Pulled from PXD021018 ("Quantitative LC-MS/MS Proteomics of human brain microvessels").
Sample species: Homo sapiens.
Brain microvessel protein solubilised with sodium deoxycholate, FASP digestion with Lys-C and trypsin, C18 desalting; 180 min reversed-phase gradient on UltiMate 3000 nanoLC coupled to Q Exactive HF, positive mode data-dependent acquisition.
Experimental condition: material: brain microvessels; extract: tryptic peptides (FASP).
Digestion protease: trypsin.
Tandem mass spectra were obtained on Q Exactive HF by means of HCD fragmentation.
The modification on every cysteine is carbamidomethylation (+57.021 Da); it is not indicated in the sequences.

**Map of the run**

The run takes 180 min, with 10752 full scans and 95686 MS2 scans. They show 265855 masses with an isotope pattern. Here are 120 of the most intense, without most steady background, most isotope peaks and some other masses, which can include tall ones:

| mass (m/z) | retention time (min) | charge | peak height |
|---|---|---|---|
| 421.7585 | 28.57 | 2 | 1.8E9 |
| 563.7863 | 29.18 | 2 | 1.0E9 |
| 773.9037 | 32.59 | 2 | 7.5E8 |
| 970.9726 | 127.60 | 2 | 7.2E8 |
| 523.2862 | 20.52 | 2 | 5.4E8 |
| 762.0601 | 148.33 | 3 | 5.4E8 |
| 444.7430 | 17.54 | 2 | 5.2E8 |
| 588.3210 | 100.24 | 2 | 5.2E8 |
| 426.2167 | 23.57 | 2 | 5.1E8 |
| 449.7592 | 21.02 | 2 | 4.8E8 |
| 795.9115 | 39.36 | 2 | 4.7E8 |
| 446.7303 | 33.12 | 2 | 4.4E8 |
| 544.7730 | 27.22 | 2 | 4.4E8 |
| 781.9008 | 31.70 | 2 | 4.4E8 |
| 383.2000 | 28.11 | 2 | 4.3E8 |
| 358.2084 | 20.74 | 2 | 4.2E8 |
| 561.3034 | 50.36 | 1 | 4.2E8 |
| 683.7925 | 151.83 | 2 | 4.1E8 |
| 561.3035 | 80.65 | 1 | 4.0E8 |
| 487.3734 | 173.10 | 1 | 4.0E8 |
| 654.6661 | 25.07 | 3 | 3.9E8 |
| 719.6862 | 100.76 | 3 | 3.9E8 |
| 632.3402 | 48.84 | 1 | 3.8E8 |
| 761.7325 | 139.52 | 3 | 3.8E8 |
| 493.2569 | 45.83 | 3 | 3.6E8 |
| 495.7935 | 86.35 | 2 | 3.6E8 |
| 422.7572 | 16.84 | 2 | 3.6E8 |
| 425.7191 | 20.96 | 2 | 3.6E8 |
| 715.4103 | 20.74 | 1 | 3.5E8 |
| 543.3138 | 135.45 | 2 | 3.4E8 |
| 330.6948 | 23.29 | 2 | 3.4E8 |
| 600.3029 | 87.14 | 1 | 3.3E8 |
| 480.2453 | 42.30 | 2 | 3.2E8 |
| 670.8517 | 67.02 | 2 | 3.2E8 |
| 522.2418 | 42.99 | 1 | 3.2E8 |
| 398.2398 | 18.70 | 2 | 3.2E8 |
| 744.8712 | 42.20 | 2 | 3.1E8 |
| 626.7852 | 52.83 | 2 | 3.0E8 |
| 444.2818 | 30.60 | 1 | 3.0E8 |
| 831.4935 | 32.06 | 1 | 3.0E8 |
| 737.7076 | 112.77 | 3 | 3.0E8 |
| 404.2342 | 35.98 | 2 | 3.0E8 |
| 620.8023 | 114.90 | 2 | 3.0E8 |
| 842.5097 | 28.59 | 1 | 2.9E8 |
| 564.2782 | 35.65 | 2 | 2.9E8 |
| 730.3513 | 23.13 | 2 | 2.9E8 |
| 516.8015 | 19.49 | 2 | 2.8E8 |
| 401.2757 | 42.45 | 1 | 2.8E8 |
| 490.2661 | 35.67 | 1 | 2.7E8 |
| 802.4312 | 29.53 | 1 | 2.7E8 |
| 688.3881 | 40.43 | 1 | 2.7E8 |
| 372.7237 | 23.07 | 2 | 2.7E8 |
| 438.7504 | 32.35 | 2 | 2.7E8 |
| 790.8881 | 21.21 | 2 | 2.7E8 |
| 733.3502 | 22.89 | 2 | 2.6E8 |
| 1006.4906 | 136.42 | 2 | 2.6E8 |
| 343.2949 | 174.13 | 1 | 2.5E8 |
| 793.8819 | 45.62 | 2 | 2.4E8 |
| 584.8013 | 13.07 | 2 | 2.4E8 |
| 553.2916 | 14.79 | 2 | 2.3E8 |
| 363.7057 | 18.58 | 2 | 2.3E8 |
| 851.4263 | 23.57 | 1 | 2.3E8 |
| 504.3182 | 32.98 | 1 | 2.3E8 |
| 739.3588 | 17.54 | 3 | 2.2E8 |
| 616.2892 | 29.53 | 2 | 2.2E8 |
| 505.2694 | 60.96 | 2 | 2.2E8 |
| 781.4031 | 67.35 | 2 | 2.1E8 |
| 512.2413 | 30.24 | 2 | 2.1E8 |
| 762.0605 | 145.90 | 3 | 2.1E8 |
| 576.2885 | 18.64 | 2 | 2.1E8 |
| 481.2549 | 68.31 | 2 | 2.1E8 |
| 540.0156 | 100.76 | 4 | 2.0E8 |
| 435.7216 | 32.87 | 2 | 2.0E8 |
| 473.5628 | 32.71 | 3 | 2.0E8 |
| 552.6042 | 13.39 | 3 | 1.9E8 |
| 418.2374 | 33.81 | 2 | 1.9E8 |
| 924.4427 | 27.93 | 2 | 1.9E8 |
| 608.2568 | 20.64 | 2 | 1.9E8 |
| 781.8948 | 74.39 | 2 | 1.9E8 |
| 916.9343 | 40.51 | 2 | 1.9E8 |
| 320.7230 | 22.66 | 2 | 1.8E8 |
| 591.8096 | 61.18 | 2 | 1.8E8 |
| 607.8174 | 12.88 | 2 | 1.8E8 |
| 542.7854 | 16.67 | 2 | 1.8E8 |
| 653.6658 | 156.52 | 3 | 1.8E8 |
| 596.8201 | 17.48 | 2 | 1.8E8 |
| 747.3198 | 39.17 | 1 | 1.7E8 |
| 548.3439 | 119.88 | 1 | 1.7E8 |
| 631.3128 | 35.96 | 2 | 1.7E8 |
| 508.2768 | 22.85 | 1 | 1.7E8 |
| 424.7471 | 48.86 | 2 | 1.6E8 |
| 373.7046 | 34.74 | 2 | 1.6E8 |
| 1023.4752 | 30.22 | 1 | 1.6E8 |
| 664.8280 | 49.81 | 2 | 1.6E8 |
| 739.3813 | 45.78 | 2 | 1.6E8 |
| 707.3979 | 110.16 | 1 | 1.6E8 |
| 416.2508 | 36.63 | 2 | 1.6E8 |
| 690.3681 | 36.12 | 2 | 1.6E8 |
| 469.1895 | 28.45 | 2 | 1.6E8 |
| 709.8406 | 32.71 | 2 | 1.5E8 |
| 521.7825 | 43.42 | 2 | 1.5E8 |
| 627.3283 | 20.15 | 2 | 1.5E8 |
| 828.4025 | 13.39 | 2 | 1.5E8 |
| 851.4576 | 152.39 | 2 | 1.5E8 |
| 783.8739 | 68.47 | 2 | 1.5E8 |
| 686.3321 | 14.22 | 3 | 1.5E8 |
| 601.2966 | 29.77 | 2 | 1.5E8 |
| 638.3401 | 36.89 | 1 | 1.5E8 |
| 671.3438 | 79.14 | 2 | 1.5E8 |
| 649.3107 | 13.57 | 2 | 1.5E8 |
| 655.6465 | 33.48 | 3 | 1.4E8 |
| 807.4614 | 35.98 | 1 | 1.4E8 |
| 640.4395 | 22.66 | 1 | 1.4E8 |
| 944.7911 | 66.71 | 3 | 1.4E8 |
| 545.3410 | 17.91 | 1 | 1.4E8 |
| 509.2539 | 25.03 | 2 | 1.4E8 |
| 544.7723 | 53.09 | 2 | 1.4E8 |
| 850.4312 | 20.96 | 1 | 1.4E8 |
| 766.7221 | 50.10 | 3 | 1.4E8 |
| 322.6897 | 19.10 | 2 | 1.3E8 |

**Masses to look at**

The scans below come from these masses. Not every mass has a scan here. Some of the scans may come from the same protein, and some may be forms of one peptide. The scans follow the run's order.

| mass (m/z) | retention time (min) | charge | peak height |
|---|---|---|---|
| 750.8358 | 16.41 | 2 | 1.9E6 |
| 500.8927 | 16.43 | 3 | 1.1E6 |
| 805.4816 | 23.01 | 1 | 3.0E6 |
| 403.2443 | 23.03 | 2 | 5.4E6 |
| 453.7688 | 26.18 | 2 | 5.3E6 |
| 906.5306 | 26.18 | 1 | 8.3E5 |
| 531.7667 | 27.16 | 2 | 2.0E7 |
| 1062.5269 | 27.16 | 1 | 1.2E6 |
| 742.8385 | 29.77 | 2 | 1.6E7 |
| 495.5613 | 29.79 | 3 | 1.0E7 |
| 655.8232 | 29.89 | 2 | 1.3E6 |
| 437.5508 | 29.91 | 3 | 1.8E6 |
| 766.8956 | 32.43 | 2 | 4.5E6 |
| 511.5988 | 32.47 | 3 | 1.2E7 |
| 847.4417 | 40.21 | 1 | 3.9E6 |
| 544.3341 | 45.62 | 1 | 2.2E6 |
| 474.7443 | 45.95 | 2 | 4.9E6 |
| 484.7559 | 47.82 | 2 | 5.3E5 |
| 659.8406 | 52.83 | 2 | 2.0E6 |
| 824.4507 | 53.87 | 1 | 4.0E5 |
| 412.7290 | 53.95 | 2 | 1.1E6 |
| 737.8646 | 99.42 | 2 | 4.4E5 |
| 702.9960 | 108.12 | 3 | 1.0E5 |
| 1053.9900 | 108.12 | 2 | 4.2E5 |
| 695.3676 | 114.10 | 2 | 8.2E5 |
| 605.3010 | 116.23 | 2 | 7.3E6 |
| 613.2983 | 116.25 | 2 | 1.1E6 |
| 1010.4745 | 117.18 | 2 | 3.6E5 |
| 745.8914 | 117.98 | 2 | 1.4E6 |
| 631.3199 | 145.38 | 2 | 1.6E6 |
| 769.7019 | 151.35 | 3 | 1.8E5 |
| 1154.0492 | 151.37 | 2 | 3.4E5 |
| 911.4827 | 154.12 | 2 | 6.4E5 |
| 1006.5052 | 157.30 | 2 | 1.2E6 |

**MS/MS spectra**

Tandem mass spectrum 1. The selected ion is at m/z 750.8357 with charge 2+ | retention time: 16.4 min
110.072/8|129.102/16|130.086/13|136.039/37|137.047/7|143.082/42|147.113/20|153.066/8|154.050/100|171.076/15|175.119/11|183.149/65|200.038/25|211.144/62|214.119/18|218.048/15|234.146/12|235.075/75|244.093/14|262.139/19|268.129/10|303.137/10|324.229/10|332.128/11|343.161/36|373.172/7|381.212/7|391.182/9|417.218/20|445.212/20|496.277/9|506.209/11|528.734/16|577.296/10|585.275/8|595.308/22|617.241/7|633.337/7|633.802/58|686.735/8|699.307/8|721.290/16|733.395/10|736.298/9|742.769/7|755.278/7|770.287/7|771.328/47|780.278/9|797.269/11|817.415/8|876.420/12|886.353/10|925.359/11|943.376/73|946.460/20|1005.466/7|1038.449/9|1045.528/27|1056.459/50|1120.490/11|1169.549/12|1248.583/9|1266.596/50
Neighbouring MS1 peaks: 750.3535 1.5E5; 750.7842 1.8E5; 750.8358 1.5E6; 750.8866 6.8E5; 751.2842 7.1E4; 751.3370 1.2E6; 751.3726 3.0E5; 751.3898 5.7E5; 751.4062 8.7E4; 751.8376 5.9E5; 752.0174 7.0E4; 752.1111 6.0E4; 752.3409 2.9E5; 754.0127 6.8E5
Putative peptide: SM[Oxidation]PLIGDHQDEDK, probability 99%
Source protein: Synapsin-1 (SYN1, P17600)
Peak labels:
ion	m/z
imm H	110.07
y1-H2O	129.10
y1-NH3	130.09
y1	147.11
b2-CH4SO	171.08
int PL-CO	183.15
int PL	211.14
b2	235.08
int QD	244.09
y2	262.14
b3-CH4SO	268.13
int PLI	324.23
b3	332.13
y3-H2O	373.17
b4-CH4SO	381.21
y3	391.18
a4	417.22
b4	445.21
int PLIGD	496.28
y4	506.21
y9²⁺	528.73
y10²⁺	585.28
y5-NH3	617.24
int PLIGDH	633.34
y11²⁺	633.80
y6	771.33
y7	886.35
y8-H2O	925.36
y8	943.38
y9-H2O	1038.45
y9	1056.46
y10	1169.55
y11-H2O	1248.58
y11	1266.60

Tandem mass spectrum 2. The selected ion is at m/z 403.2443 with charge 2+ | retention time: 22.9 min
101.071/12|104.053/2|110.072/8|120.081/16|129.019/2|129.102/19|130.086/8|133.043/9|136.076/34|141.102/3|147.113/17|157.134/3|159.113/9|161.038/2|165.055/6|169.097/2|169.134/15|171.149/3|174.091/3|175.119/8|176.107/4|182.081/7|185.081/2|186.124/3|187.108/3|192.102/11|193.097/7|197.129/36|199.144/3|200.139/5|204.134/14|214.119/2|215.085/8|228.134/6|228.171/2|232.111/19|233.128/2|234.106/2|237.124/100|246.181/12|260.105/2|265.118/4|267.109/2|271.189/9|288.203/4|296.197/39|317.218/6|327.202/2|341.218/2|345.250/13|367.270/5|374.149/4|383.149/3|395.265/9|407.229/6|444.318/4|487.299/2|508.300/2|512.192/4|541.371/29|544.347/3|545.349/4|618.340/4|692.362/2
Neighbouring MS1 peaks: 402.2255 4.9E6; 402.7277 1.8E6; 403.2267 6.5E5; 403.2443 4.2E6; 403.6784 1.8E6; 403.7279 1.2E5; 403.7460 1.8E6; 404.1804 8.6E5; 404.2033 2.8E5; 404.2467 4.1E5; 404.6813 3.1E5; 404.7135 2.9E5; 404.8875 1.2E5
Putative peptide: TYPVVVK, probability 99%
Source protein: Synapsin-1 (SYN1, P17600)
Peak labels:
ion	m/z
y1-H2O	129.10
y1-NH3	130.09
imm Y	136.08
y1	147.11
y2-H2O	228.17
a2	237.12
y2	246.18
b2	265.12
y5²⁺	271.19
int PVV	296.20
y3	345.25
int PVVV	395.27
y4	444.32
y5	541.37

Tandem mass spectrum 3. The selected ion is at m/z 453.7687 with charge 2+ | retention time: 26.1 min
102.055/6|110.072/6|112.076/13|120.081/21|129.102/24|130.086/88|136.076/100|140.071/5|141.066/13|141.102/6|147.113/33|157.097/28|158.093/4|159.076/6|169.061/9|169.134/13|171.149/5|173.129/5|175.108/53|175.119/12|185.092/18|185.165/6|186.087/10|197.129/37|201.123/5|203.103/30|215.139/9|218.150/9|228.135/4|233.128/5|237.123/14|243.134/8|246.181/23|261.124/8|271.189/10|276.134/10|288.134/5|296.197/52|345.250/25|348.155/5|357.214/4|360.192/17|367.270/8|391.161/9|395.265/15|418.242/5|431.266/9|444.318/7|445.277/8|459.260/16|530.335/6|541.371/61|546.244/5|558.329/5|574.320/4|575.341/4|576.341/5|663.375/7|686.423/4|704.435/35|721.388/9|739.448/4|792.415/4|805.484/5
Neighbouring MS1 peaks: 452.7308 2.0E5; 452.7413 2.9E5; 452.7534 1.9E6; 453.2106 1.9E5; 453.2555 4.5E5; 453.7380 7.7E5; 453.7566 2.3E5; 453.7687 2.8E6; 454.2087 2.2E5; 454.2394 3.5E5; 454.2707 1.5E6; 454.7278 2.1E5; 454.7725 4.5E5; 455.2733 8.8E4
Compared with scan 2, this peptide measures about 101.05 Da heavier. Shared peaks include scan 2's y1, y2, y3, y4, y5 and y5²⁺.
Putative peptide: TTYPVVVK, probability 99%
Source protein: Synapsin-1 (SYN1, P17600)
Peak labels:
ion	m/z
y1-H2O	129.10
y1-NH3	130.09
imm Y	136.08
y1	147.11
int PV-CO	169.13
a2	175.11
b2-H2O	185.09
int PV	197.13
b2	203.10
int YP-CO	233.13
y2	246.18
int YP	261.12
y5²⁺	271.19
int PVV	296.20
y3	345.25
b3-H2O	348.16
int YPV	360.19
int PVVV	395.27
y4	444.32
int YPVV	459.26
y5	541.37
y6	704.44
y7	805.48

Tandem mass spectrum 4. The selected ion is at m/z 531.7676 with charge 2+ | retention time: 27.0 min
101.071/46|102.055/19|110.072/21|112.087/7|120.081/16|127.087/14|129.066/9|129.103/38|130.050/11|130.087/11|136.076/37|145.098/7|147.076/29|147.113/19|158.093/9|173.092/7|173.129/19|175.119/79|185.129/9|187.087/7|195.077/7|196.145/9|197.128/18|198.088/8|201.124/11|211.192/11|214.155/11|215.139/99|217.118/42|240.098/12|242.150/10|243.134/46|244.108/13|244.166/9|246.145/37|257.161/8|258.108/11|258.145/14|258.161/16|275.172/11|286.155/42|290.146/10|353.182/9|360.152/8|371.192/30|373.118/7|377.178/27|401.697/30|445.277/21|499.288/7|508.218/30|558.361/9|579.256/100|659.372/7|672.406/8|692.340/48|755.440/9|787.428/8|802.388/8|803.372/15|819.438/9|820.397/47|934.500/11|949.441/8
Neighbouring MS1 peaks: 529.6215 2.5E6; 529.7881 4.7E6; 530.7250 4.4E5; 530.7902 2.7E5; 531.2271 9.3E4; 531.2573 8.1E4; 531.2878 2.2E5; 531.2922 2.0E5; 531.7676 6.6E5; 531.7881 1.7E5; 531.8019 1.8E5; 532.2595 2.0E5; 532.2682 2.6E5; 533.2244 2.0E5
Putative peptide: LEQIAMSDR, probability 99%
Source protein: Synapsin-1 (SYN1, P17600) (or a close relative)
Peak labels:
ion	m/z
imm Q	101.07
imm E	102.06
imm R-NH3	112.09
y1-NH3	158.09
y1	175.12
int IA	185.13
int QI-CO	214.16
a2	215.14
int EQ-H2O	240.10
int QI	242.15
b2	243.13
int EQ	258.11
y2	290.15
b3-H2O	353.18
y3-NH3	360.15
b3	371.19
y3	377.18
y7-H2O²⁺	401.70
y4	508.22
y5	579.26
y6	692.34
y7-H2O	802.39
y7-NH3	803.37
y7	820.40
y8	949.44

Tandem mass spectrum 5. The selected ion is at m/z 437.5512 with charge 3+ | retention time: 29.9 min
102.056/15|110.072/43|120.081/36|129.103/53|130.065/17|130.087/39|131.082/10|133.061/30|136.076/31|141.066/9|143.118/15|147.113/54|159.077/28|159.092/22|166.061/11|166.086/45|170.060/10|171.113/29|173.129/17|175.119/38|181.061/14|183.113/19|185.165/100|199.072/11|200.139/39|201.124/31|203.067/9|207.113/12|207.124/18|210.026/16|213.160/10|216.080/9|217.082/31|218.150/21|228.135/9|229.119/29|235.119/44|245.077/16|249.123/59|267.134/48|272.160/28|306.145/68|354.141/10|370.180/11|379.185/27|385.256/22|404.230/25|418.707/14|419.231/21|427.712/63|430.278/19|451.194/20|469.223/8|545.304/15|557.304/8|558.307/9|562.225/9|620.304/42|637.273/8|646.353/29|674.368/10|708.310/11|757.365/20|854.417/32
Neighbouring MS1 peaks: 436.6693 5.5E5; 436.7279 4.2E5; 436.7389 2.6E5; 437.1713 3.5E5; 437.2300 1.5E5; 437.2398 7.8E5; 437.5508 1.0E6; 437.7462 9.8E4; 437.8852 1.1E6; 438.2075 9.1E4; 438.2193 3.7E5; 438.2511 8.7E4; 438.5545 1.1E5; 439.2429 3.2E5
Putative peptide: VIDEPHTDWAK, probability 99%
Source protein: Synapsin-1 (SYN1, P17600)
Peak labels:
ion	m/z
imm E	102.06
imm H	110.07
y1-H2O	129.10
y1-NH3	130.09
y1	147.11
imm W	159.09
a2	185.17
y2-H2O	200.14
y2-NH3	201.12
b2	213.16
y2	218.15
int HTD	354.14
y6-H2O²⁺	370.18
y6²⁺	379.19
y3	404.23
y7-H2O²⁺	418.71
y7²⁺	427.71
int PHTD	451.19
y5	620.30
int PHTDW	637.27
int PHTDWA	708.31
y6	757.37
y7	854.42

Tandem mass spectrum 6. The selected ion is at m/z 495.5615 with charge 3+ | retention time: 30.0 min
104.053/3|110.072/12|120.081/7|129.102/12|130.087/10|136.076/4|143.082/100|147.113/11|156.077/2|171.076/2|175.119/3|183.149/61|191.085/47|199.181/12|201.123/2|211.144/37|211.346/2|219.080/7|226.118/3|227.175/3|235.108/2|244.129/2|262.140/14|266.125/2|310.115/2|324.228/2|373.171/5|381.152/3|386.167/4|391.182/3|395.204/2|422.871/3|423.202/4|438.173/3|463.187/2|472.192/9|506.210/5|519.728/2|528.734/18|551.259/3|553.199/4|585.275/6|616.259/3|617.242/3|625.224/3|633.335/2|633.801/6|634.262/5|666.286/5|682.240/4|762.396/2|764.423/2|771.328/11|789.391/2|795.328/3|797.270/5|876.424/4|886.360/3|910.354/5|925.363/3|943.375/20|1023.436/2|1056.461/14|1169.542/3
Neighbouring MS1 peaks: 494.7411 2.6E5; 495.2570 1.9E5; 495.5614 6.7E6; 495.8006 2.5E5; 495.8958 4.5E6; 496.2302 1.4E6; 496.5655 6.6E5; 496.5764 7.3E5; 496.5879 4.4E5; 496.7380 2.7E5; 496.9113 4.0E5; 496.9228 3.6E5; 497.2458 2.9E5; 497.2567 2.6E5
Against scan 1, the neutral mass is about 15.99 Da lighter. Recurring here: that scan's y6, y7, y8, y9, y9²⁺, y10, y10²⁺ and y11²⁺. Moved by the same mass: scan 1's b2 to 219.08.
Putative peptide: SMPLIGDHQDEDK, probability 99%
Source protein: Synapsin-1 (SYN1, P17600)
Peak labels:
ion	m/z
imm M	104.05
imm H	110.07
y1-H2O	129.10
y1-NH3	130.09
y1	147.11
int PL-CO	183.15
a2	191.09
int LI-CO	199.18
int PL	211.14
b2	219.08
int LI	227.18
y2-H2O	244.13
y2	262.14
int HQ	266.13
int GDH	310.12
int PLI	324.23
y3-H2O	373.17
int DHQ	381.15
y6²⁺	386.17
y3	391.18
y11³⁺	422.87
int IGDH	423.20
int GDHQ	438.17
y8-H2O²⁺	463.19
y8²⁺	472.19
y4	506.21
y9-H2O²⁺	519.73
y9²⁺	528.73
y10²⁺	585.28
y5-H2O	616.26
y5-NH3	617.24
int PLIGDH	633.34
y11²⁺	633.80
y5	634.26
y6	771.33
y7	886.36
y8-H2O	925.36
y8	943.38
y9	1056.46
y10	1169.54

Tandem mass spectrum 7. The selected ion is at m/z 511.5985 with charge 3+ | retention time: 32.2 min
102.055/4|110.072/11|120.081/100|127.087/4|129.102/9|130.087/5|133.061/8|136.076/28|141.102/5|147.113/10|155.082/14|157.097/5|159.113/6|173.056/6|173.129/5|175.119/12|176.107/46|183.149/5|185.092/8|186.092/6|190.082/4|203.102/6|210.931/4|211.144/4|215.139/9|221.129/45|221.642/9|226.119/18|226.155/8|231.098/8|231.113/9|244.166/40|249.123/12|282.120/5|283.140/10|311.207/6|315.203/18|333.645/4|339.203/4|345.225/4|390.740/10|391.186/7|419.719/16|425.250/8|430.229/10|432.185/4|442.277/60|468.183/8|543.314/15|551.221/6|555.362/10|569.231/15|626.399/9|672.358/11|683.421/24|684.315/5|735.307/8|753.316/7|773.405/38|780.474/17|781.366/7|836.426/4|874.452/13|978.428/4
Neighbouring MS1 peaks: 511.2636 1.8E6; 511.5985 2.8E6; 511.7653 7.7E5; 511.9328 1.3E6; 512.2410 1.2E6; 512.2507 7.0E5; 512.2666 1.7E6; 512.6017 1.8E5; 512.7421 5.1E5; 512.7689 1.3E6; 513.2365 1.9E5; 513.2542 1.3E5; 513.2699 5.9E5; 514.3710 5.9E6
Putative peptide: GSHGQ[Deamidated]TPSPGALPLGR, probability 98%
Source protein: Synapsin-1 (SYN1, P17600)
Peak labels:
ion	m/z
imm H	110.07
y1	175.12
y4²⁺	221.64
int PGA	226.12
b3	282.12
b7²⁺	333.65
int PGAL	339.20
y3	345.23
y8²⁺	390.74
y4-NH3	425.25
y4	442.28
b5	468.18
b6-H2O	551.22
y5	555.36
b6	569.23
y6	626.40
y7	683.42
b8-H2O	735.31
b8	753.32
y8	780.47
b11	978.43

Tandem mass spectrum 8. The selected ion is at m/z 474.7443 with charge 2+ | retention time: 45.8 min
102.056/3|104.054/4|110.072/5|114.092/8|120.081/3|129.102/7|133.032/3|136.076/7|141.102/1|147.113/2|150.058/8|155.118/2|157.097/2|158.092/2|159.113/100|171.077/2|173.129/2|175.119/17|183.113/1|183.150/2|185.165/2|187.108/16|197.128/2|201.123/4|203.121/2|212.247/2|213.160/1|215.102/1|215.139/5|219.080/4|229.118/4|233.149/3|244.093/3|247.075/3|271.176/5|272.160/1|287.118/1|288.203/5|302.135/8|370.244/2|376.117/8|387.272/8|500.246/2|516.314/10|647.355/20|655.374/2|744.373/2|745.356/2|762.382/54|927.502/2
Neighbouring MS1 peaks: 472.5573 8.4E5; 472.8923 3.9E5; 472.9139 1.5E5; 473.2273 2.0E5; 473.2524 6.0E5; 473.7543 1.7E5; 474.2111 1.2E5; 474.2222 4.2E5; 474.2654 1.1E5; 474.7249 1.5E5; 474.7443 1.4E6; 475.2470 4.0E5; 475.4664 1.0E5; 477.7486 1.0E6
Putative peptide: SVDMEVLR, probability 99%
Source protein: Synapsin-1 (SYN1, P17600)
Peak labels:
ion	m/z
imm E	102.06
imm M	104.05
y1-NH3	158.09
a2	159.11
y1	175.12
int VL-CO	185.17
b2	187.11
int EV-CO	201.12
int VL	213.16
int VD	215.10
int DM-CO	219.08
int EV	229.12
int DM	247.08
y2-NH3	271.18
y2	288.20
b3	302.14
y3-NH3	370.24
int DME	376.12
y3	387.27
y4	516.31
y5	647.36
y6-H2O	744.37
y6-NH3	745.36
y6	762.38

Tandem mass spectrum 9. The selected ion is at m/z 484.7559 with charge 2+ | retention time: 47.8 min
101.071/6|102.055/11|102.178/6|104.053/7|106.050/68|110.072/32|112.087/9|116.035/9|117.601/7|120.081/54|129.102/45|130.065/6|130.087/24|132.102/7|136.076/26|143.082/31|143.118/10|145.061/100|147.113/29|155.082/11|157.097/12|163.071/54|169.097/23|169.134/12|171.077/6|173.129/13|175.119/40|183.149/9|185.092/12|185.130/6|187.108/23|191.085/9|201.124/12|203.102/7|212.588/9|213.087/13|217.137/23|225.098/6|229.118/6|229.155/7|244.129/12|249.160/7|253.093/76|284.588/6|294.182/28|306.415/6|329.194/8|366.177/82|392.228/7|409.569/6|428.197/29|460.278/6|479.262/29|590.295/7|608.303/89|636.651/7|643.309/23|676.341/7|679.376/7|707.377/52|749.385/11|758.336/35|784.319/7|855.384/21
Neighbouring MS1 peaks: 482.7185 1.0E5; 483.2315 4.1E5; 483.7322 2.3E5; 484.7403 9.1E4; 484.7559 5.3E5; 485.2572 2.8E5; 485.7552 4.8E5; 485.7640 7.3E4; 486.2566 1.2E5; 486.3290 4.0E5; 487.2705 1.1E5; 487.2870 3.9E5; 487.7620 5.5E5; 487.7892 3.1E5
Putative peptide: DHIIEVVGS, probability 99%
Source protein: Synapsin-1 (SYN1, P17600)
Peak labels:
ion	m/z
imm E	102.06
y1	106.05
imm H	110.07
int VG-CO	129.10
y2-H2O	145.06
int VG	157.10
y2	163.07
int EV-CO	201.12
a2	225.10
int EV	229.12
y3-H2O	244.13
b2	253.09
b3	366.18
b4	479.26
b5-H2O	590.30
b5	608.30
a6	679.38
b6	707.38

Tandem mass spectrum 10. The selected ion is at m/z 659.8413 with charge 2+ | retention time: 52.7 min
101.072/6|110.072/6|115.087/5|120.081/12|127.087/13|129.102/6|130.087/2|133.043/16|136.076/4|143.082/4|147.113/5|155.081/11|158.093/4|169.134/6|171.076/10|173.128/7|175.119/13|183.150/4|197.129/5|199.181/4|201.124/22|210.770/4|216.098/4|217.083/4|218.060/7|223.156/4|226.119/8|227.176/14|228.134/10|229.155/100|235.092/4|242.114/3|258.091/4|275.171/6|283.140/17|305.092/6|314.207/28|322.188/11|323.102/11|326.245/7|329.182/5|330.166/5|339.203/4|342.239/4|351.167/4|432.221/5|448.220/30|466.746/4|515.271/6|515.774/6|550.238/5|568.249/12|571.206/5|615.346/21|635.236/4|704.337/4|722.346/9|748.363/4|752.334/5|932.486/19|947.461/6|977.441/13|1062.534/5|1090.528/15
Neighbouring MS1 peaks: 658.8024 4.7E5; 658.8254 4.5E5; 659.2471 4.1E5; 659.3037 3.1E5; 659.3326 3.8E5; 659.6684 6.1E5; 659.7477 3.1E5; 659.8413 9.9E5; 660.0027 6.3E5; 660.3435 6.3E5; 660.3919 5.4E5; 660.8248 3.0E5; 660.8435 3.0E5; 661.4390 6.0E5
Putative peptide: GSHGQTPSPGALPL, probability 75%
Source protein: Synapsin-1 (SYN1, P17600), if the peptide is right
Peak labels:
ion	m/z
imm Q	101.07
imm H	110.07
int PGA	226.12
y2	229.16
int SPG	242.11
int PGAL	339.20
y3	342.24
b6-H2O	550.24
b6	568.25
b8	752.33
b11	977.44
a12	1062.53
b12	1090.53

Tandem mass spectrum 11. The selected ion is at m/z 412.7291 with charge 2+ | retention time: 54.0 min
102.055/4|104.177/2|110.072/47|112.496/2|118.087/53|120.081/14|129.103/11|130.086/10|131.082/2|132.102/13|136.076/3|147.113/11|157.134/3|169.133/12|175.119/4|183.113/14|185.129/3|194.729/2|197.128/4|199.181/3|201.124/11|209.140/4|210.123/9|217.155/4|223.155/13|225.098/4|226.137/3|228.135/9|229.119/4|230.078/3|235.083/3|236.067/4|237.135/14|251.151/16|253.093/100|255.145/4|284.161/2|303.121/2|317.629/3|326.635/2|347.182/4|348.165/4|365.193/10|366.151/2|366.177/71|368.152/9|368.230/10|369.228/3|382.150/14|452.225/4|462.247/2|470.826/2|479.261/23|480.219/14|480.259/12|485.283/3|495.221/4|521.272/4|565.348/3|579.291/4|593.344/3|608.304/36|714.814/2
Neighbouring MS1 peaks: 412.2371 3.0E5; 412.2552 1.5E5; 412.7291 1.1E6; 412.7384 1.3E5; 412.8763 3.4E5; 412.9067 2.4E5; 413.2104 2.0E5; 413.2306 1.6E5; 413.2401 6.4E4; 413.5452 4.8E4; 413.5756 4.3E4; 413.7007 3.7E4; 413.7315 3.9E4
Relative to scan 9, the neutral mass is about 144.05 Da lighter. The peaks in common include that scan's b2, b3, b4 and b5.
Putative peptide: DHIIEVV, probability 95%
Source protein: Synapsin-1 (SYN1, P17600)
Peak labels:
ion	m/z
imm E	102.06
imm H	110.07
y1	118.09
int EV-CO	201.12
y2	217.16
int HI-CO	223.16
a2	225.10
int EV	229.12
b2-H2O	235.08
int HI	251.15
b2	253.09
b3-H2O	348.17
b3	366.18
b4	479.26
b5	608.30

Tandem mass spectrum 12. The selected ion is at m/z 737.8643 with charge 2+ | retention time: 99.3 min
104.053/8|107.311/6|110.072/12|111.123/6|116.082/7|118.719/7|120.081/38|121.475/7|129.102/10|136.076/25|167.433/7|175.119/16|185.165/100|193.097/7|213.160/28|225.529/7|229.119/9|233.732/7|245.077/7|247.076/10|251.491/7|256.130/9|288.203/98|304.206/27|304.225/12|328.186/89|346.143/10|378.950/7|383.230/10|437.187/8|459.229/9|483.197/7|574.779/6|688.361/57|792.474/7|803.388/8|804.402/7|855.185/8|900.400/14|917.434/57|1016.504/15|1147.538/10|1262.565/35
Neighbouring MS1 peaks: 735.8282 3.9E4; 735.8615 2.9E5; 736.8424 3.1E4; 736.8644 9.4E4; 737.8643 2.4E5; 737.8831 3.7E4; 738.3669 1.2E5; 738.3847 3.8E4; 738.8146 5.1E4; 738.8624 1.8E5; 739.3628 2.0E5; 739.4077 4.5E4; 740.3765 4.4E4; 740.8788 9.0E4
Putative peptide: LVDMVNDGVEDLR, probability 99%
Source protein: Glutathione S-transferase P (GSTP1, P09211)
Peak labels:
ion	m/z
imm M	104.05
y1	175.12
a2	185.17
b2	213.16
int VE	229.12
int ED	245.08
int DM	247.08
y2	288.20
b3	328.19
int VDM	346.14
b4	459.23
y6	688.36
y7	803.39
y8-NH3	900.40
y8	917.43
y9	1016.50
y10	1147.54
y11	1262.57

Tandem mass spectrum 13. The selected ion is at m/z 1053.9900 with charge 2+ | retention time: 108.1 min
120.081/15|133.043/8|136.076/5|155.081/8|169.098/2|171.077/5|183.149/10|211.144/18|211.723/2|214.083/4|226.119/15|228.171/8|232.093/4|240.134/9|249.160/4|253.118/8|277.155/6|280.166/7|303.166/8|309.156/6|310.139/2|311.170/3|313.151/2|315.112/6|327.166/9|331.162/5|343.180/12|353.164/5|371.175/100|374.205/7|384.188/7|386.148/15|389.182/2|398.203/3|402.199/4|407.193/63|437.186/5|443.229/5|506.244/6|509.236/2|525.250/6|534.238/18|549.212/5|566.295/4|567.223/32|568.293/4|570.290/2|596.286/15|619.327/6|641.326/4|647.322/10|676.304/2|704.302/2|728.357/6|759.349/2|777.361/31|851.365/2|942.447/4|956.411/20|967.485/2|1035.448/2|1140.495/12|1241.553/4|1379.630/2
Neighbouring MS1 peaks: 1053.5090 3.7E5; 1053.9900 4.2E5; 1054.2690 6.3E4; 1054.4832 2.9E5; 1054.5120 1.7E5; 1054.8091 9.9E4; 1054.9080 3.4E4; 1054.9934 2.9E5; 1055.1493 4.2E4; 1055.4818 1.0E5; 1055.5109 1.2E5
Putative peptide: SSGVAPAASPAAPSPGSSGGGGFFS, probability 90%
Source protein: Synapsin-1 (SYN1, P17600)
Peak labels:
ion	m/z
imm F	120.08
b3-H2O	214.08
b3	232.09
y2	253.12
a4	303.17
b4-H2O	313.15
b4	331.16
a5	374.21
b5-H2O	384.19
b5	402.20
b7	570.29
b8	641.33
b9	728.36
y11	956.41
b12	967.49
y13	1140.50
y16	1379.63

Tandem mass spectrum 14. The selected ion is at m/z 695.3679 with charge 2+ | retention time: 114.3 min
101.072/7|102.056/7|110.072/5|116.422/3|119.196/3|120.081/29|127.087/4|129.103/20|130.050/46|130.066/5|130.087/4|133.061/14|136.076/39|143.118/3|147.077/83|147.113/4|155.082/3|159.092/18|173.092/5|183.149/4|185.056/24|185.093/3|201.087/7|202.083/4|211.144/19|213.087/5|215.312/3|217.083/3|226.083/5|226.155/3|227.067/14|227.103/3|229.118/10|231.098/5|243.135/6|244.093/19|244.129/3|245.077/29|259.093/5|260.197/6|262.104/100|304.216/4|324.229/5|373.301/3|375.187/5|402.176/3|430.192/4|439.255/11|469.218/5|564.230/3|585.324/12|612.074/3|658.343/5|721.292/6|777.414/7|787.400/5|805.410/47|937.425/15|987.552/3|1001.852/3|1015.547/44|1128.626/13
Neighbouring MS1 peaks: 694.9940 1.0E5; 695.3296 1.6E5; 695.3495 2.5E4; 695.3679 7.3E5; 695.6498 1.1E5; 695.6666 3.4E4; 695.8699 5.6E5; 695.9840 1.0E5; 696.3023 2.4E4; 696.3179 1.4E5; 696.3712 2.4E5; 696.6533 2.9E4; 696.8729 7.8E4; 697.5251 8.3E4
Putative peptide: KLGTEEFPLIDQ, probability 85%
Source protein: Synapsin-1 (SYN1, P17600)
Peak labels:
ion	m/z
imm Q	101.07
imm E	102.06
imm F	120.08
y1-NH3	130.05
y1	147.08
int PL-CO	183.15
int PL	211.14
int TE-H2O	213.09
int ID	229.12
int TE	231.10
y2-H2O	244.09
y2-NH3	245.08
int EE	259.09
y2	262.10
int PLI	324.23
y3	375.19
int PLID	439.26
y5	585.32
b6	658.34
a7	777.41
b7-H2O	787.40
b7	805.41
a9	987.55
b9	1015.55
b10	1128.63

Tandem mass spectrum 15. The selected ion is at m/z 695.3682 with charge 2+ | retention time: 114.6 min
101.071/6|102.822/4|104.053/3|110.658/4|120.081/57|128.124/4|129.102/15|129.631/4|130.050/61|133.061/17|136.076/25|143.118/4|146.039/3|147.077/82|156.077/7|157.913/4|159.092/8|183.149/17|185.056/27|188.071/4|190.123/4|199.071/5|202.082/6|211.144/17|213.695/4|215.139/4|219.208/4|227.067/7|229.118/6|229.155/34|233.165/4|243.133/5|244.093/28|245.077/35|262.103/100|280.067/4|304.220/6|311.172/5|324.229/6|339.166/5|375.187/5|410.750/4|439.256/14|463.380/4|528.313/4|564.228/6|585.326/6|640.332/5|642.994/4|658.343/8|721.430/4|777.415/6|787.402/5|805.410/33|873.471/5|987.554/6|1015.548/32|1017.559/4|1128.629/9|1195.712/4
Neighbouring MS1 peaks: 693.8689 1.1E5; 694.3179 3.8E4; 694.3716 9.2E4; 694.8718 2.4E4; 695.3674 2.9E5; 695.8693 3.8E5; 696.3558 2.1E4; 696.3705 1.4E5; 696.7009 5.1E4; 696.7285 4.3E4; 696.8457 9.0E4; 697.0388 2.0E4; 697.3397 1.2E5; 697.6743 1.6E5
Same precursor as scan 14 and at about the same time. Shared peaks include scan 14's b6, b7, b9, b10, y1, y2, y3 and y5.
Putative peptide: KLGTEEFPLIDQ, probability 85%
Source protein: Synapsin-1 (SYN1, P17600)
Peak labels:
ion	m/z
imm Q	101.07
imm F	120.08
y1-NH3	130.05
y1	147.08
int PL-CO	183.15
int PL	211.14
int ID	229.12
y2-H2O	244.09
y2-NH3	245.08
y2	262.10
int PLI	324.23
y3	375.19
int PLID	439.26
y5	585.33
b6-H2O	640.33
b6	658.34
a7	777.42
b7-H2O	787.40
b7	805.41
a9	987.55
b9	1015.55
b10	1128.63

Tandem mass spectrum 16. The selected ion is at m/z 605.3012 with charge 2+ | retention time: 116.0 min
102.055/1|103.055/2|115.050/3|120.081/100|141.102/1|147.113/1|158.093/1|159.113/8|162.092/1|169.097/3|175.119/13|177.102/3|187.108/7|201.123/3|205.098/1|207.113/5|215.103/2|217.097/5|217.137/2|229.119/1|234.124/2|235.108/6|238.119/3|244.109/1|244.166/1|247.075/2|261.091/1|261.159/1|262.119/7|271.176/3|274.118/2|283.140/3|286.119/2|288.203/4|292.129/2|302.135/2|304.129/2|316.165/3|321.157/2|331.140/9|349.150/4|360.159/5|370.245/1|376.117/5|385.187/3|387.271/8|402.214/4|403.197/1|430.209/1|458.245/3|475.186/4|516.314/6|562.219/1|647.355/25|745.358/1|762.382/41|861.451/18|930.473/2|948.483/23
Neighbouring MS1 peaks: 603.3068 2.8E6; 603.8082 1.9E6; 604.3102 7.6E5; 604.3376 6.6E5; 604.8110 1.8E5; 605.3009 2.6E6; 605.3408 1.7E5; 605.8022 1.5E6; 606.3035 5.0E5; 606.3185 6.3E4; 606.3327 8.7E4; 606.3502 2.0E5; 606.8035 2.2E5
Compared with scan 8, the neutral mass is about 261.11 Da heavier. The peaks in common include that scan's y1, y2, y3, y4, y5 and y6.
Putative peptide: GGFSVDMEVLR, probability 99%
Source protein: Synapsin-1 (SYN1, P17600)
Peak labels:
ion	m/z
imm E	102.06
b2	115.05
imm F	120.08
y1-NH3	158.09
int SV-CO	159.11
int SV-H2O	169.10
y1	175.12
int GF-CO	177.10
int SV	187.11
int EV-CO	201.12
int GF	205.10
int FS-CO	207.11
int VD	215.10
int FS-H2O	217.10
int EV	229.12
a3	234.12
int FS	235.11
b3-H2O	244.11
int DM	247.08
int ME	261.09
b3	262.12
y2-NH3	271.18
int GFS-H2O	274.12
y2	288.20
int GFS	292.13
int SVD	302.14
a4	321.16
b4-H2O	331.14
b4	349.15
int MEV	360.16
y3-NH3	370.25
int DME	376.12
y3	387.27
b5-H2O	430.21
int VDME	475.19
y4	516.31
y5	647.36
y6-NH3	745.36
y6	762.38
y7	861.45
y8-H2O	930.47
y8	948.48

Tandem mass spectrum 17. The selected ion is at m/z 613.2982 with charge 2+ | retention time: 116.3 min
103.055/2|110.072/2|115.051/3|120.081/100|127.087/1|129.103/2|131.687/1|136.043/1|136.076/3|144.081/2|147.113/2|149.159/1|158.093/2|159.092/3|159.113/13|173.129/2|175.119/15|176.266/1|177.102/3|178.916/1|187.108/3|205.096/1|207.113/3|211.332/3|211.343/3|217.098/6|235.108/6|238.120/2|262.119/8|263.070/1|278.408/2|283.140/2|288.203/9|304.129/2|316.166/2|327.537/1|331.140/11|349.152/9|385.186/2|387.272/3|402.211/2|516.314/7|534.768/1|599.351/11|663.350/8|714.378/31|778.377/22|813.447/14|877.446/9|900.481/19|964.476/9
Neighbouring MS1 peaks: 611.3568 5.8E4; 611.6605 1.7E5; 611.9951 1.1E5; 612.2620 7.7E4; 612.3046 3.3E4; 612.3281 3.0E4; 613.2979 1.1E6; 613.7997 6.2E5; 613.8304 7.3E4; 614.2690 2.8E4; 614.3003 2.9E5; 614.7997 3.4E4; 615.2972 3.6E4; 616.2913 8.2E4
Compared with scan 16, this peptide measures about 15.99 Da heavier. The peaks in common include that scan's b2, b3, b4, y1, y2, y3 and y4. Moved by the same mass: that scan's y5 to 663.35, y6 to 778.38, y7 to 877.45, y8 to 964.48.
Putative peptide: GGFSVDM[Oxidation]EVLR, probability 99%
Source protein: Synapsin-1 (SYN1, P17600)
Peak labels:
ion	m/z
b2	115.05
imm F	120.08
y1-NH3	158.09
int SV-CO	159.11
y1	175.12
int GF-CO	177.10
int SV	187.11
int GF	205.10
int FS-CO	207.11
int FS-H2O	217.10
int FS	235.11
b3	262.12
int DM[Oxidation]	263.07
y2	288.20
b4-H2O	331.14
b4	349.15
y3	387.27
y4	516.31
y5-CH4SO	599.35
y5	663.35
y6-CH4SO	714.38
y6	778.38
y7-CH4SO	813.45
y7	877.45
y8-CH4SO	900.48
y8	964.48

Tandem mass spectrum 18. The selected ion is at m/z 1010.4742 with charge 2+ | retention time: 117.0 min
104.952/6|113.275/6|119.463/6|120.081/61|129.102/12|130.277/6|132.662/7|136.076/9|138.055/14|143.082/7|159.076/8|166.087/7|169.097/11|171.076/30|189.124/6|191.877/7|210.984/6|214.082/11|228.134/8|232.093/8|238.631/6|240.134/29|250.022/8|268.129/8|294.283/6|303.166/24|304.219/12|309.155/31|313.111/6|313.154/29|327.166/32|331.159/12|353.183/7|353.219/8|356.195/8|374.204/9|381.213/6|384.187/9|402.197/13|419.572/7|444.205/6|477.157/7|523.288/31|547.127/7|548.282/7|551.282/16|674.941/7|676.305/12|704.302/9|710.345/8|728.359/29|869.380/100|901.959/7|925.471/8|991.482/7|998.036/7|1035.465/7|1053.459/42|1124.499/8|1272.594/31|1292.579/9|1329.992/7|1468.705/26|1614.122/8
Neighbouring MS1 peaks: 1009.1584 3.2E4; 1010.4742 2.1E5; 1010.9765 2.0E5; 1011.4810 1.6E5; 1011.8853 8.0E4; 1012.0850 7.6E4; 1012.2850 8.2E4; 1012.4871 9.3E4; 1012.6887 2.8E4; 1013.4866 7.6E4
Relative to scan 13, this peptide measures about 87.03 Da lighter. The peaks in common include scan 13's b3, b4, b5 and b9. Shifted by that mass: that scan's y2 to 166.09 (y1 here), y11 to 869.38 (y10 here), y13 to 1053.46 (y12 here), y16 to 1292.58 (y15 here).
Putative peptide: SSGVAPAASPAAPSPGSSGGGGFF, probability 90%
Source protein: Synapsin-1 (SYN1, P17600)
Peak labels:
ion	m/z
imm F	120.08
y1	166.09
b3-H2O	214.08
int GVA	228.13
b3	232.09
int APA	240.13
a4	303.17
y2	313.15
int PAAS	327.17
b4	331.16
int APSP	353.18
a5	374.20
b5-H2O	384.19
b5	402.20
b9-H2O	710.35
b9	728.36
y10	869.38
y12-H2O	1035.47
y12	1053.46
y13	1124.50
y15	1292.58

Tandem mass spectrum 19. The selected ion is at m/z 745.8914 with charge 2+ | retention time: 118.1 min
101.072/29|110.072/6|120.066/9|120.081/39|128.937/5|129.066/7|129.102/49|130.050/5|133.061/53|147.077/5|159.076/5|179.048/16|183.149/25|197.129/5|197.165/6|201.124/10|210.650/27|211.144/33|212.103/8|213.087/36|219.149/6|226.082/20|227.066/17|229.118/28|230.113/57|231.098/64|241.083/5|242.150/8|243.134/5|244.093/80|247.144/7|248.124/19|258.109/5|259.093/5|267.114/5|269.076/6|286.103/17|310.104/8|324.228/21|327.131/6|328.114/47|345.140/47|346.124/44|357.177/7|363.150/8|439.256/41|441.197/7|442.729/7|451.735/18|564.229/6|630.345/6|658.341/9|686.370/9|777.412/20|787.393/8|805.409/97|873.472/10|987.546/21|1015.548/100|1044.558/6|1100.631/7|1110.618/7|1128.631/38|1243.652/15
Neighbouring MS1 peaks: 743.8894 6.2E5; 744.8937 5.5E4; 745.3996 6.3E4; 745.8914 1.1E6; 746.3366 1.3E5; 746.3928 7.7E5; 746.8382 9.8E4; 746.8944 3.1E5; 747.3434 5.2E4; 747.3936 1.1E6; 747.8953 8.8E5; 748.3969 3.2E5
Compared with scan 15, this peptide measures about 101.05 Da heavier. Shared peaks include that scan's b6, b7, b9 and b10. Moved by the same mass: that scan's y1 to 248.12 (y2 here), y2 to 363.15 (y3 here), y5 to 686.37 (y6 here).
Putative peptide: KLGTEEFPLIDQT, probability 99%
Source protein: Synapsin-1 (SYN1, P17600)
Peak labels:
ion	m/z
imm Q	101.07
y1	120.07
imm F	120.08
int GT	159.08
int PL-CO	183.15
int ID-CO	201.12
int PL	211.14
int ID	229.12
y2-H2O	230.11
y2-NH3	231.10
int EE-H2O	241.08
int DQ	244.09
y2	248.12
int EE	259.09
int PLI	324.23
y3-H2O	345.14
y3-NH3	346.12
int IDQ	357.18
y3	363.15
int PLID	439.26
b8-H2O²⁺	442.73
b8²⁺	451.74
a6	630.35
b6	658.34
y6	686.37
a7	777.41
b7-H2O	787.39
b7	805.41
a9	987.55
b9	1015.55
a10	1100.63
b10-H2O	1110.62
b10	1128.63
b11	1243.65

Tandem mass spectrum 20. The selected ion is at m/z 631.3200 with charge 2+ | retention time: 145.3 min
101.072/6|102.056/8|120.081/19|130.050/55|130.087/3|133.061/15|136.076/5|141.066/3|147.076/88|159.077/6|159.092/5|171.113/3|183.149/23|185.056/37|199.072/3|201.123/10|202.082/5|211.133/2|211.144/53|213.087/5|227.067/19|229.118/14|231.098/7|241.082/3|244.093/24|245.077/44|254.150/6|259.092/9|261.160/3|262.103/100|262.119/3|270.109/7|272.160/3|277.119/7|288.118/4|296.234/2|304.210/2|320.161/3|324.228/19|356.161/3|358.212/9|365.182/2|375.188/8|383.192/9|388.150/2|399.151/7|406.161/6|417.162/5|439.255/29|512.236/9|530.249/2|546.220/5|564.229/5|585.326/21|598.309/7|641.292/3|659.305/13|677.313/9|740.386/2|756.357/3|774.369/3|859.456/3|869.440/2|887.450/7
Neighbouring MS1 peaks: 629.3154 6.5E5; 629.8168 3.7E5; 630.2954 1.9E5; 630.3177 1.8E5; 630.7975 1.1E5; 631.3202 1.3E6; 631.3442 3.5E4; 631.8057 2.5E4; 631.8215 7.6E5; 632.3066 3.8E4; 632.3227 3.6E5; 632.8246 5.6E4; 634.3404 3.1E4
Compared with scan 14, this peptide measures about 128.10 Da lighter. Shared peaks include scan 14's y1, y2, y3 and y5. Moved by the same mass: scan 14's b6 to 530.25 (b5 here), b7 to 677.31 (b6 here), b9 to 887.45 (b8 here).
Putative peptide: LGTEEFPLIDQ, probability 99%
Source protein: Synapsin-1 (SYN1, P17600)
Peak labels:
ion	m/z
imm Q	101.07
imm E	102.06
imm F	120.08
y1-NH3	130.05
int GT-H2O	141.07
y1	147.08
int GT	159.08
b2	171.11
int PL-CO	183.15
int ID-CO	201.12
int PL	211.14
int TE-H2O	213.09
int ID	229.12
int TE	231.10
int EE-H2O	241.08
y2-H2O	244.09
y2-NH3	245.08
b3-H2O	254.15
int EE	259.09
y2	262.10
int GTE-H2O	270.11
b3	272.16
int EF	277.12
int GTE	288.12
int PLI	324.23
int FPL	358.21
y3	375.19
b4-H2O	383.19
int EEF-H2O	388.15
int EEF	406.16
int GTEE	417.16
int PLID	439.26
b5-H2O	512.24
b5	530.25
y5	585.33
b6-H2O	659.31
b6	677.31
b7-H2O	756.36
b7	774.37
a8	859.46
b8-H2O	869.44
b8	887.45

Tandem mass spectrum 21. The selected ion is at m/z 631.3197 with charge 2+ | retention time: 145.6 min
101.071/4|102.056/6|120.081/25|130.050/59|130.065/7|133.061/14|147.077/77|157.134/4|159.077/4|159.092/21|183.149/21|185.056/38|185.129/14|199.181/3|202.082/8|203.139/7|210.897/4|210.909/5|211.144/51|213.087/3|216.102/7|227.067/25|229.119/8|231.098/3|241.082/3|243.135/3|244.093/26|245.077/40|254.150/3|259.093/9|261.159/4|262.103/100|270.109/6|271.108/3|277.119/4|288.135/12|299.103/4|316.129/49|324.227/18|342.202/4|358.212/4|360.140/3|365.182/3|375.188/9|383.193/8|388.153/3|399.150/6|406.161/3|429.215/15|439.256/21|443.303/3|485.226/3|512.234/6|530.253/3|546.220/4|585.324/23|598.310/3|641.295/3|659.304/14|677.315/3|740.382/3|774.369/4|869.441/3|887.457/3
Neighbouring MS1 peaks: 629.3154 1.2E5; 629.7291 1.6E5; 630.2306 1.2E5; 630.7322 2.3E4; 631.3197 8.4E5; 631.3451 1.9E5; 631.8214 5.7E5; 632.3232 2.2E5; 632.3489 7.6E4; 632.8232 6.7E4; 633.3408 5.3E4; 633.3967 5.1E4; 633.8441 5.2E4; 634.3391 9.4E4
Same precursor as scan 20 and at about the same time. The peaks in common include that scan's b6, b7, b8, y1, y2, y3 and y5.
Putative peptide: LGTEEFPLIDQ, probability 99%
Source protein: Synapsin-1 (SYN1, P17600)
Peak labels:
ion	m/z
imm Q	101.07
imm E	102.06
imm F	120.08
y1-NH3	130.05
y1	147.08
int GT	159.08
int PL-CO	183.15
int PL	211.14
int TE-H2O	213.09
int ID	229.12
int TE	231.10
int EE-H2O	241.08
y2-H2O	244.09
y2-NH3	245.08
b3-H2O	254.15
int EE	259.09
y2	262.10
int EF	277.12
int PLI	324.23
int LID	342.20
int FPL	358.21
int TEE	360.14
y3	375.19
b4-H2O	383.19
int EEF-H2O	388.15
int EEF	406.16
int PLID	439.26
b5-H2O	512.23
y5	585.32
b6-H2O	659.30
b6	677.32
b7	774.37
b8-H2O	869.44
b8	887.46

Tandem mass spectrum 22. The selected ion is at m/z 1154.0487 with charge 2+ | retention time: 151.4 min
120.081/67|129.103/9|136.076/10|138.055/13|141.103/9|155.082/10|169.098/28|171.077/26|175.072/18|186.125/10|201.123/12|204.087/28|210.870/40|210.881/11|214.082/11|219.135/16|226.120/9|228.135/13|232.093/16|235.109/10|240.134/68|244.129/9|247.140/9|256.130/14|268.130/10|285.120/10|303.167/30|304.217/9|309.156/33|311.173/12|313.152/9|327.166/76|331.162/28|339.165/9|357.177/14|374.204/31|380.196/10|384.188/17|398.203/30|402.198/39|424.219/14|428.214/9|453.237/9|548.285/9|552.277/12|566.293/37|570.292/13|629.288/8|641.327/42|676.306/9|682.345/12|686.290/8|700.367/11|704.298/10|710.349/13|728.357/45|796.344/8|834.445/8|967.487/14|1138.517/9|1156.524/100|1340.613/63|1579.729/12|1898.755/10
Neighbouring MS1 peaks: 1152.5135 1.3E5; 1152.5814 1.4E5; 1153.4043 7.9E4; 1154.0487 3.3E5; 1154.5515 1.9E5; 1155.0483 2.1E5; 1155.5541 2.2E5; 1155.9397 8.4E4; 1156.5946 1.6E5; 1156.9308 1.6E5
Against scan 13, the neutral mass is about 200.12 Da heavier. Shared peaks include that scan's b3, b4, b5, b7, b8, b9 and b12. Moved by the same mass: scan 13's y2 to 453.24 (y4 here), y11 to 1156.52 (y13 here), y13 to 1340.61 (y15 here), y16 to 1579.73 (y18 here).
Putative peptide: SSGVAPAASPAAPSPGSSGGGGFFSSL, probability 90%
Source protein: Synapsin-1 (SYN1, P17600)
Peak labels:
ion	m/z
imm F	120.08
int AP-CO	141.10
int PG	155.08
int AP	169.10
b2	175.07
y2-H2O	201.12
b3-H2O	214.08
y2	219.14
int SGV-H2O	226.12
int GVA	228.14
b3	232.09
int FS	235.11
int APA	240.13
int SGV	244.13
int ASP	256.13
a4	303.17
int APAA	311.17
b4-H2O	313.15
int PAAS	327.17
b4	331.16
int PSPG	339.17
a5	374.20
b5-H2O	384.19
b5	402.20
int PAASP	424.22
y4	453.24
b7-H2O	552.28
b7	570.29
b8	641.33
a9	700.37
b9-H2O	710.35
b9	728.36
b12	967.49
y13-H2O	1138.52
y13	1156.52
y15	1340.61
y18	1579.73

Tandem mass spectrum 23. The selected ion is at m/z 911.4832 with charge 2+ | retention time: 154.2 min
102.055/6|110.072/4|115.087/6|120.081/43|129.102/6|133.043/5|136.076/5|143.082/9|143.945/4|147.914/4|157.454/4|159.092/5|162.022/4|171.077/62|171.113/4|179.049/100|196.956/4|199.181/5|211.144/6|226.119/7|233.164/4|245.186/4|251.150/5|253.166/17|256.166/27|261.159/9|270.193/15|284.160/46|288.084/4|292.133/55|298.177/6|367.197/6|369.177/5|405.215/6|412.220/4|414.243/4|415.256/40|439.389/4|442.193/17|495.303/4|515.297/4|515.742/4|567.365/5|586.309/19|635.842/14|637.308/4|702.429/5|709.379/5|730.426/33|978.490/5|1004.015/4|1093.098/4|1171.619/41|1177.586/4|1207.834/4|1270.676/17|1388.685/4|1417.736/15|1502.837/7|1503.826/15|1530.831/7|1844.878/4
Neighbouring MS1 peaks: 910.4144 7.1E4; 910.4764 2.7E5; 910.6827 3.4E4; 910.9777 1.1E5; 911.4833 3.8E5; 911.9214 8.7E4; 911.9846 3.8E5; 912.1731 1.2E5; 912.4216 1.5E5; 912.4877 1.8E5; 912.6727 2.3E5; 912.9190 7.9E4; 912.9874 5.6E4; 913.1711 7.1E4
Putative peptide: LRPLSYPQTDVFLIC, probability 99%
Source protein: Ras-related C3 botulinum toxin substrate 1 (RAC1, P63000) (or a close relative)
Peak labels:
ion	m/z
imm F	120.08
imm C(cam)	133.04
imm Y	136.08
y1	179.05
int PL	211.14
int PQ	226.12
int FL-CO	233.16
b2-NH3	253.17
int FL	261.16
b2	270.19
y2	292.13
int PLS	298.18
y3	405.22
b7²⁺	414.24
int PQTD	442.19
b5	567.37
b10²⁺	586.31
b11²⁺	635.84
a6	702.43
b12²⁺	709.38
b6	730.43
b10	1171.62
b11	1270.68
b12	1417.74
a13	1502.84
b13	1530.83

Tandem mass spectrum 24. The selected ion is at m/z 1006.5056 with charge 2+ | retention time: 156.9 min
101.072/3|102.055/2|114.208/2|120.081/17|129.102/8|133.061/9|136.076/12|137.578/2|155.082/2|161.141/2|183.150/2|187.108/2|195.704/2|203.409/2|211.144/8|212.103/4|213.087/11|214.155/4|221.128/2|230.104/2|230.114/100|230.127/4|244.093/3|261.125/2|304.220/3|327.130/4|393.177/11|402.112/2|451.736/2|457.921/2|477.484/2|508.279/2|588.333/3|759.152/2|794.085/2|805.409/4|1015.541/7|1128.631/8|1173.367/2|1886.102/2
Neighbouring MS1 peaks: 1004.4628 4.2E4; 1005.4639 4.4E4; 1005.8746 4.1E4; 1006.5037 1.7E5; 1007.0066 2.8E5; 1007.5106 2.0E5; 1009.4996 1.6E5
Relative to scan 19, the neutral mass is about 521.23 Da heavier. Recurring here: scan 19's b7, b8²⁺, b9 and b10.
Putative peptide: KLGTEEFPLIDQTFYPN, probability 90%
Source protein: Synapsin-1 (SYN1, P17600)
Peak labels:
ion	m/z
imm Q	101.07
imm E	102.06
imm F	120.08
y1	133.06
imm Y	136.08
int PL-CO	183.15
int PL	211.14
y2-H2O	212.10
y2-NH3	213.09
y2	230.11
int DQ	244.09
int YP	261.13
y3	393.18
b8²⁺	451.74
b9²⁺	508.28
b7	805.41
b9	1015.54
b10	1128.63

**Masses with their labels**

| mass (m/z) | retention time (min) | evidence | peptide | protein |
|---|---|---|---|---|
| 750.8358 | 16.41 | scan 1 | SM[Oxidation]PLIGDHQDEDK | SYN1 |
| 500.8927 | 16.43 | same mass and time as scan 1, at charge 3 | SM[Oxidation]PLIGDHQDEDK | SYN1 |
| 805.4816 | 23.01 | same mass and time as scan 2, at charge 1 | TYPVVVK | SYN1 |
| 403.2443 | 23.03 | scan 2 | TYPVVVK | SYN1 |
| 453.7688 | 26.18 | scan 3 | TTYPVVVK | SYN1 |
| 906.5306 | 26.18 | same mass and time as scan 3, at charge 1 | TTYPVVVK | SYN1 |
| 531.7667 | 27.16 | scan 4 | LEQIAMSDR | SYN1 (or a close relative) |
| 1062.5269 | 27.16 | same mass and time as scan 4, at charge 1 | LEQIAMSDR | SYN1 (or a close relative) |
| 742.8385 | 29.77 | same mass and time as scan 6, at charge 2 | SMPLIGDHQDEDK | SYN1 |
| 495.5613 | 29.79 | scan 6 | SMPLIGDHQDEDK | SYN1 |
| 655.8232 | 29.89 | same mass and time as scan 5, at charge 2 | VIDEPHTDWAK | SYN1 |
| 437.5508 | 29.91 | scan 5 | VIDEPHTDWAK | SYN1 |
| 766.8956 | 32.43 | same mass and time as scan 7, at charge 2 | GSHGQ[Deamidated]TPSPGALPLGR | SYN1 |
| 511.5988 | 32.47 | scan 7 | GSHGQ[Deamidated]TPSPGALPLGR | SYN1 |
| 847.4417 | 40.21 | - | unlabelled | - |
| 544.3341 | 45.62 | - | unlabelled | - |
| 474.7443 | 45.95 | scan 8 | SVDMEVLR | SYN1 |
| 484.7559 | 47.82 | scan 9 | DHIIEVVGS | SYN1 |
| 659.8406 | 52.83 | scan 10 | GSHGQTPSPGALPL (uncertain) | SYN1, if the peptide is right |
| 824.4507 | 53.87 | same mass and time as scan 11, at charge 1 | DHIIEVV | SYN1 |
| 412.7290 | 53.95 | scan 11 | DHIIEVV | SYN1 |
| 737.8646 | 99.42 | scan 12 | LVDMVNDGVEDLR | GSTP1 |
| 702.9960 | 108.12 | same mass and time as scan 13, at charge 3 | SSGVAPAASPAAPSPGSSGGGGFFS | SYN1 |
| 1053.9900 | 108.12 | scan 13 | SSGVAPAASPAAPSPGSSGGGGFFS | SYN1 |
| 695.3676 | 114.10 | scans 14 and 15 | KLGTEEFPLIDQ | SYN1 |
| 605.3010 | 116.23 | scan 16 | GGFSVDMEVLR | SYN1 |
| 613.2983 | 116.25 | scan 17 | GGFSVDM[Oxidation]EVLR | SYN1 |
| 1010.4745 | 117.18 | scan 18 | SSGVAPAASPAAPSPGSSGGGGFF | SYN1 |
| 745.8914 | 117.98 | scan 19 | KLGTEEFPLIDQT | SYN1 |
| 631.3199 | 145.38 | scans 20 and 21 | LGTEEFPLIDQ | SYN1 |
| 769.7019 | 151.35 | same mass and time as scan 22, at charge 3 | SSGVAPAASPAAPSPGSSGGGGFFSSL | SYN1 |
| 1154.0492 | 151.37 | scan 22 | SSGVAPAASPAAPSPGSSGGGGFFSSL | SYN1 |
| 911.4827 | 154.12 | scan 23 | LRPLSYPQTDVFLIC | RAC1 (or a close relative) |
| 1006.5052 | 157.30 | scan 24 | KLGTEEFPLIDQTFYPN | SYN1 |

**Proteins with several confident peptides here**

- Scans 1, 2, 3, 4, 5, 6, 7, 8, 9, 11, 13, 14, 15, 16, 17, 18, 19, 20, 21, 22 and 24: 17 peptides of Synapsin-1 (SYN1, P17600). These scans cover residues 54-80, 118-128, 159-169, 238-254, 262-269, 344-352, 382-403 and 431-446 of its 705 residues. 1 of the peptides could also come from a close relative. Scan 10 may belong here too.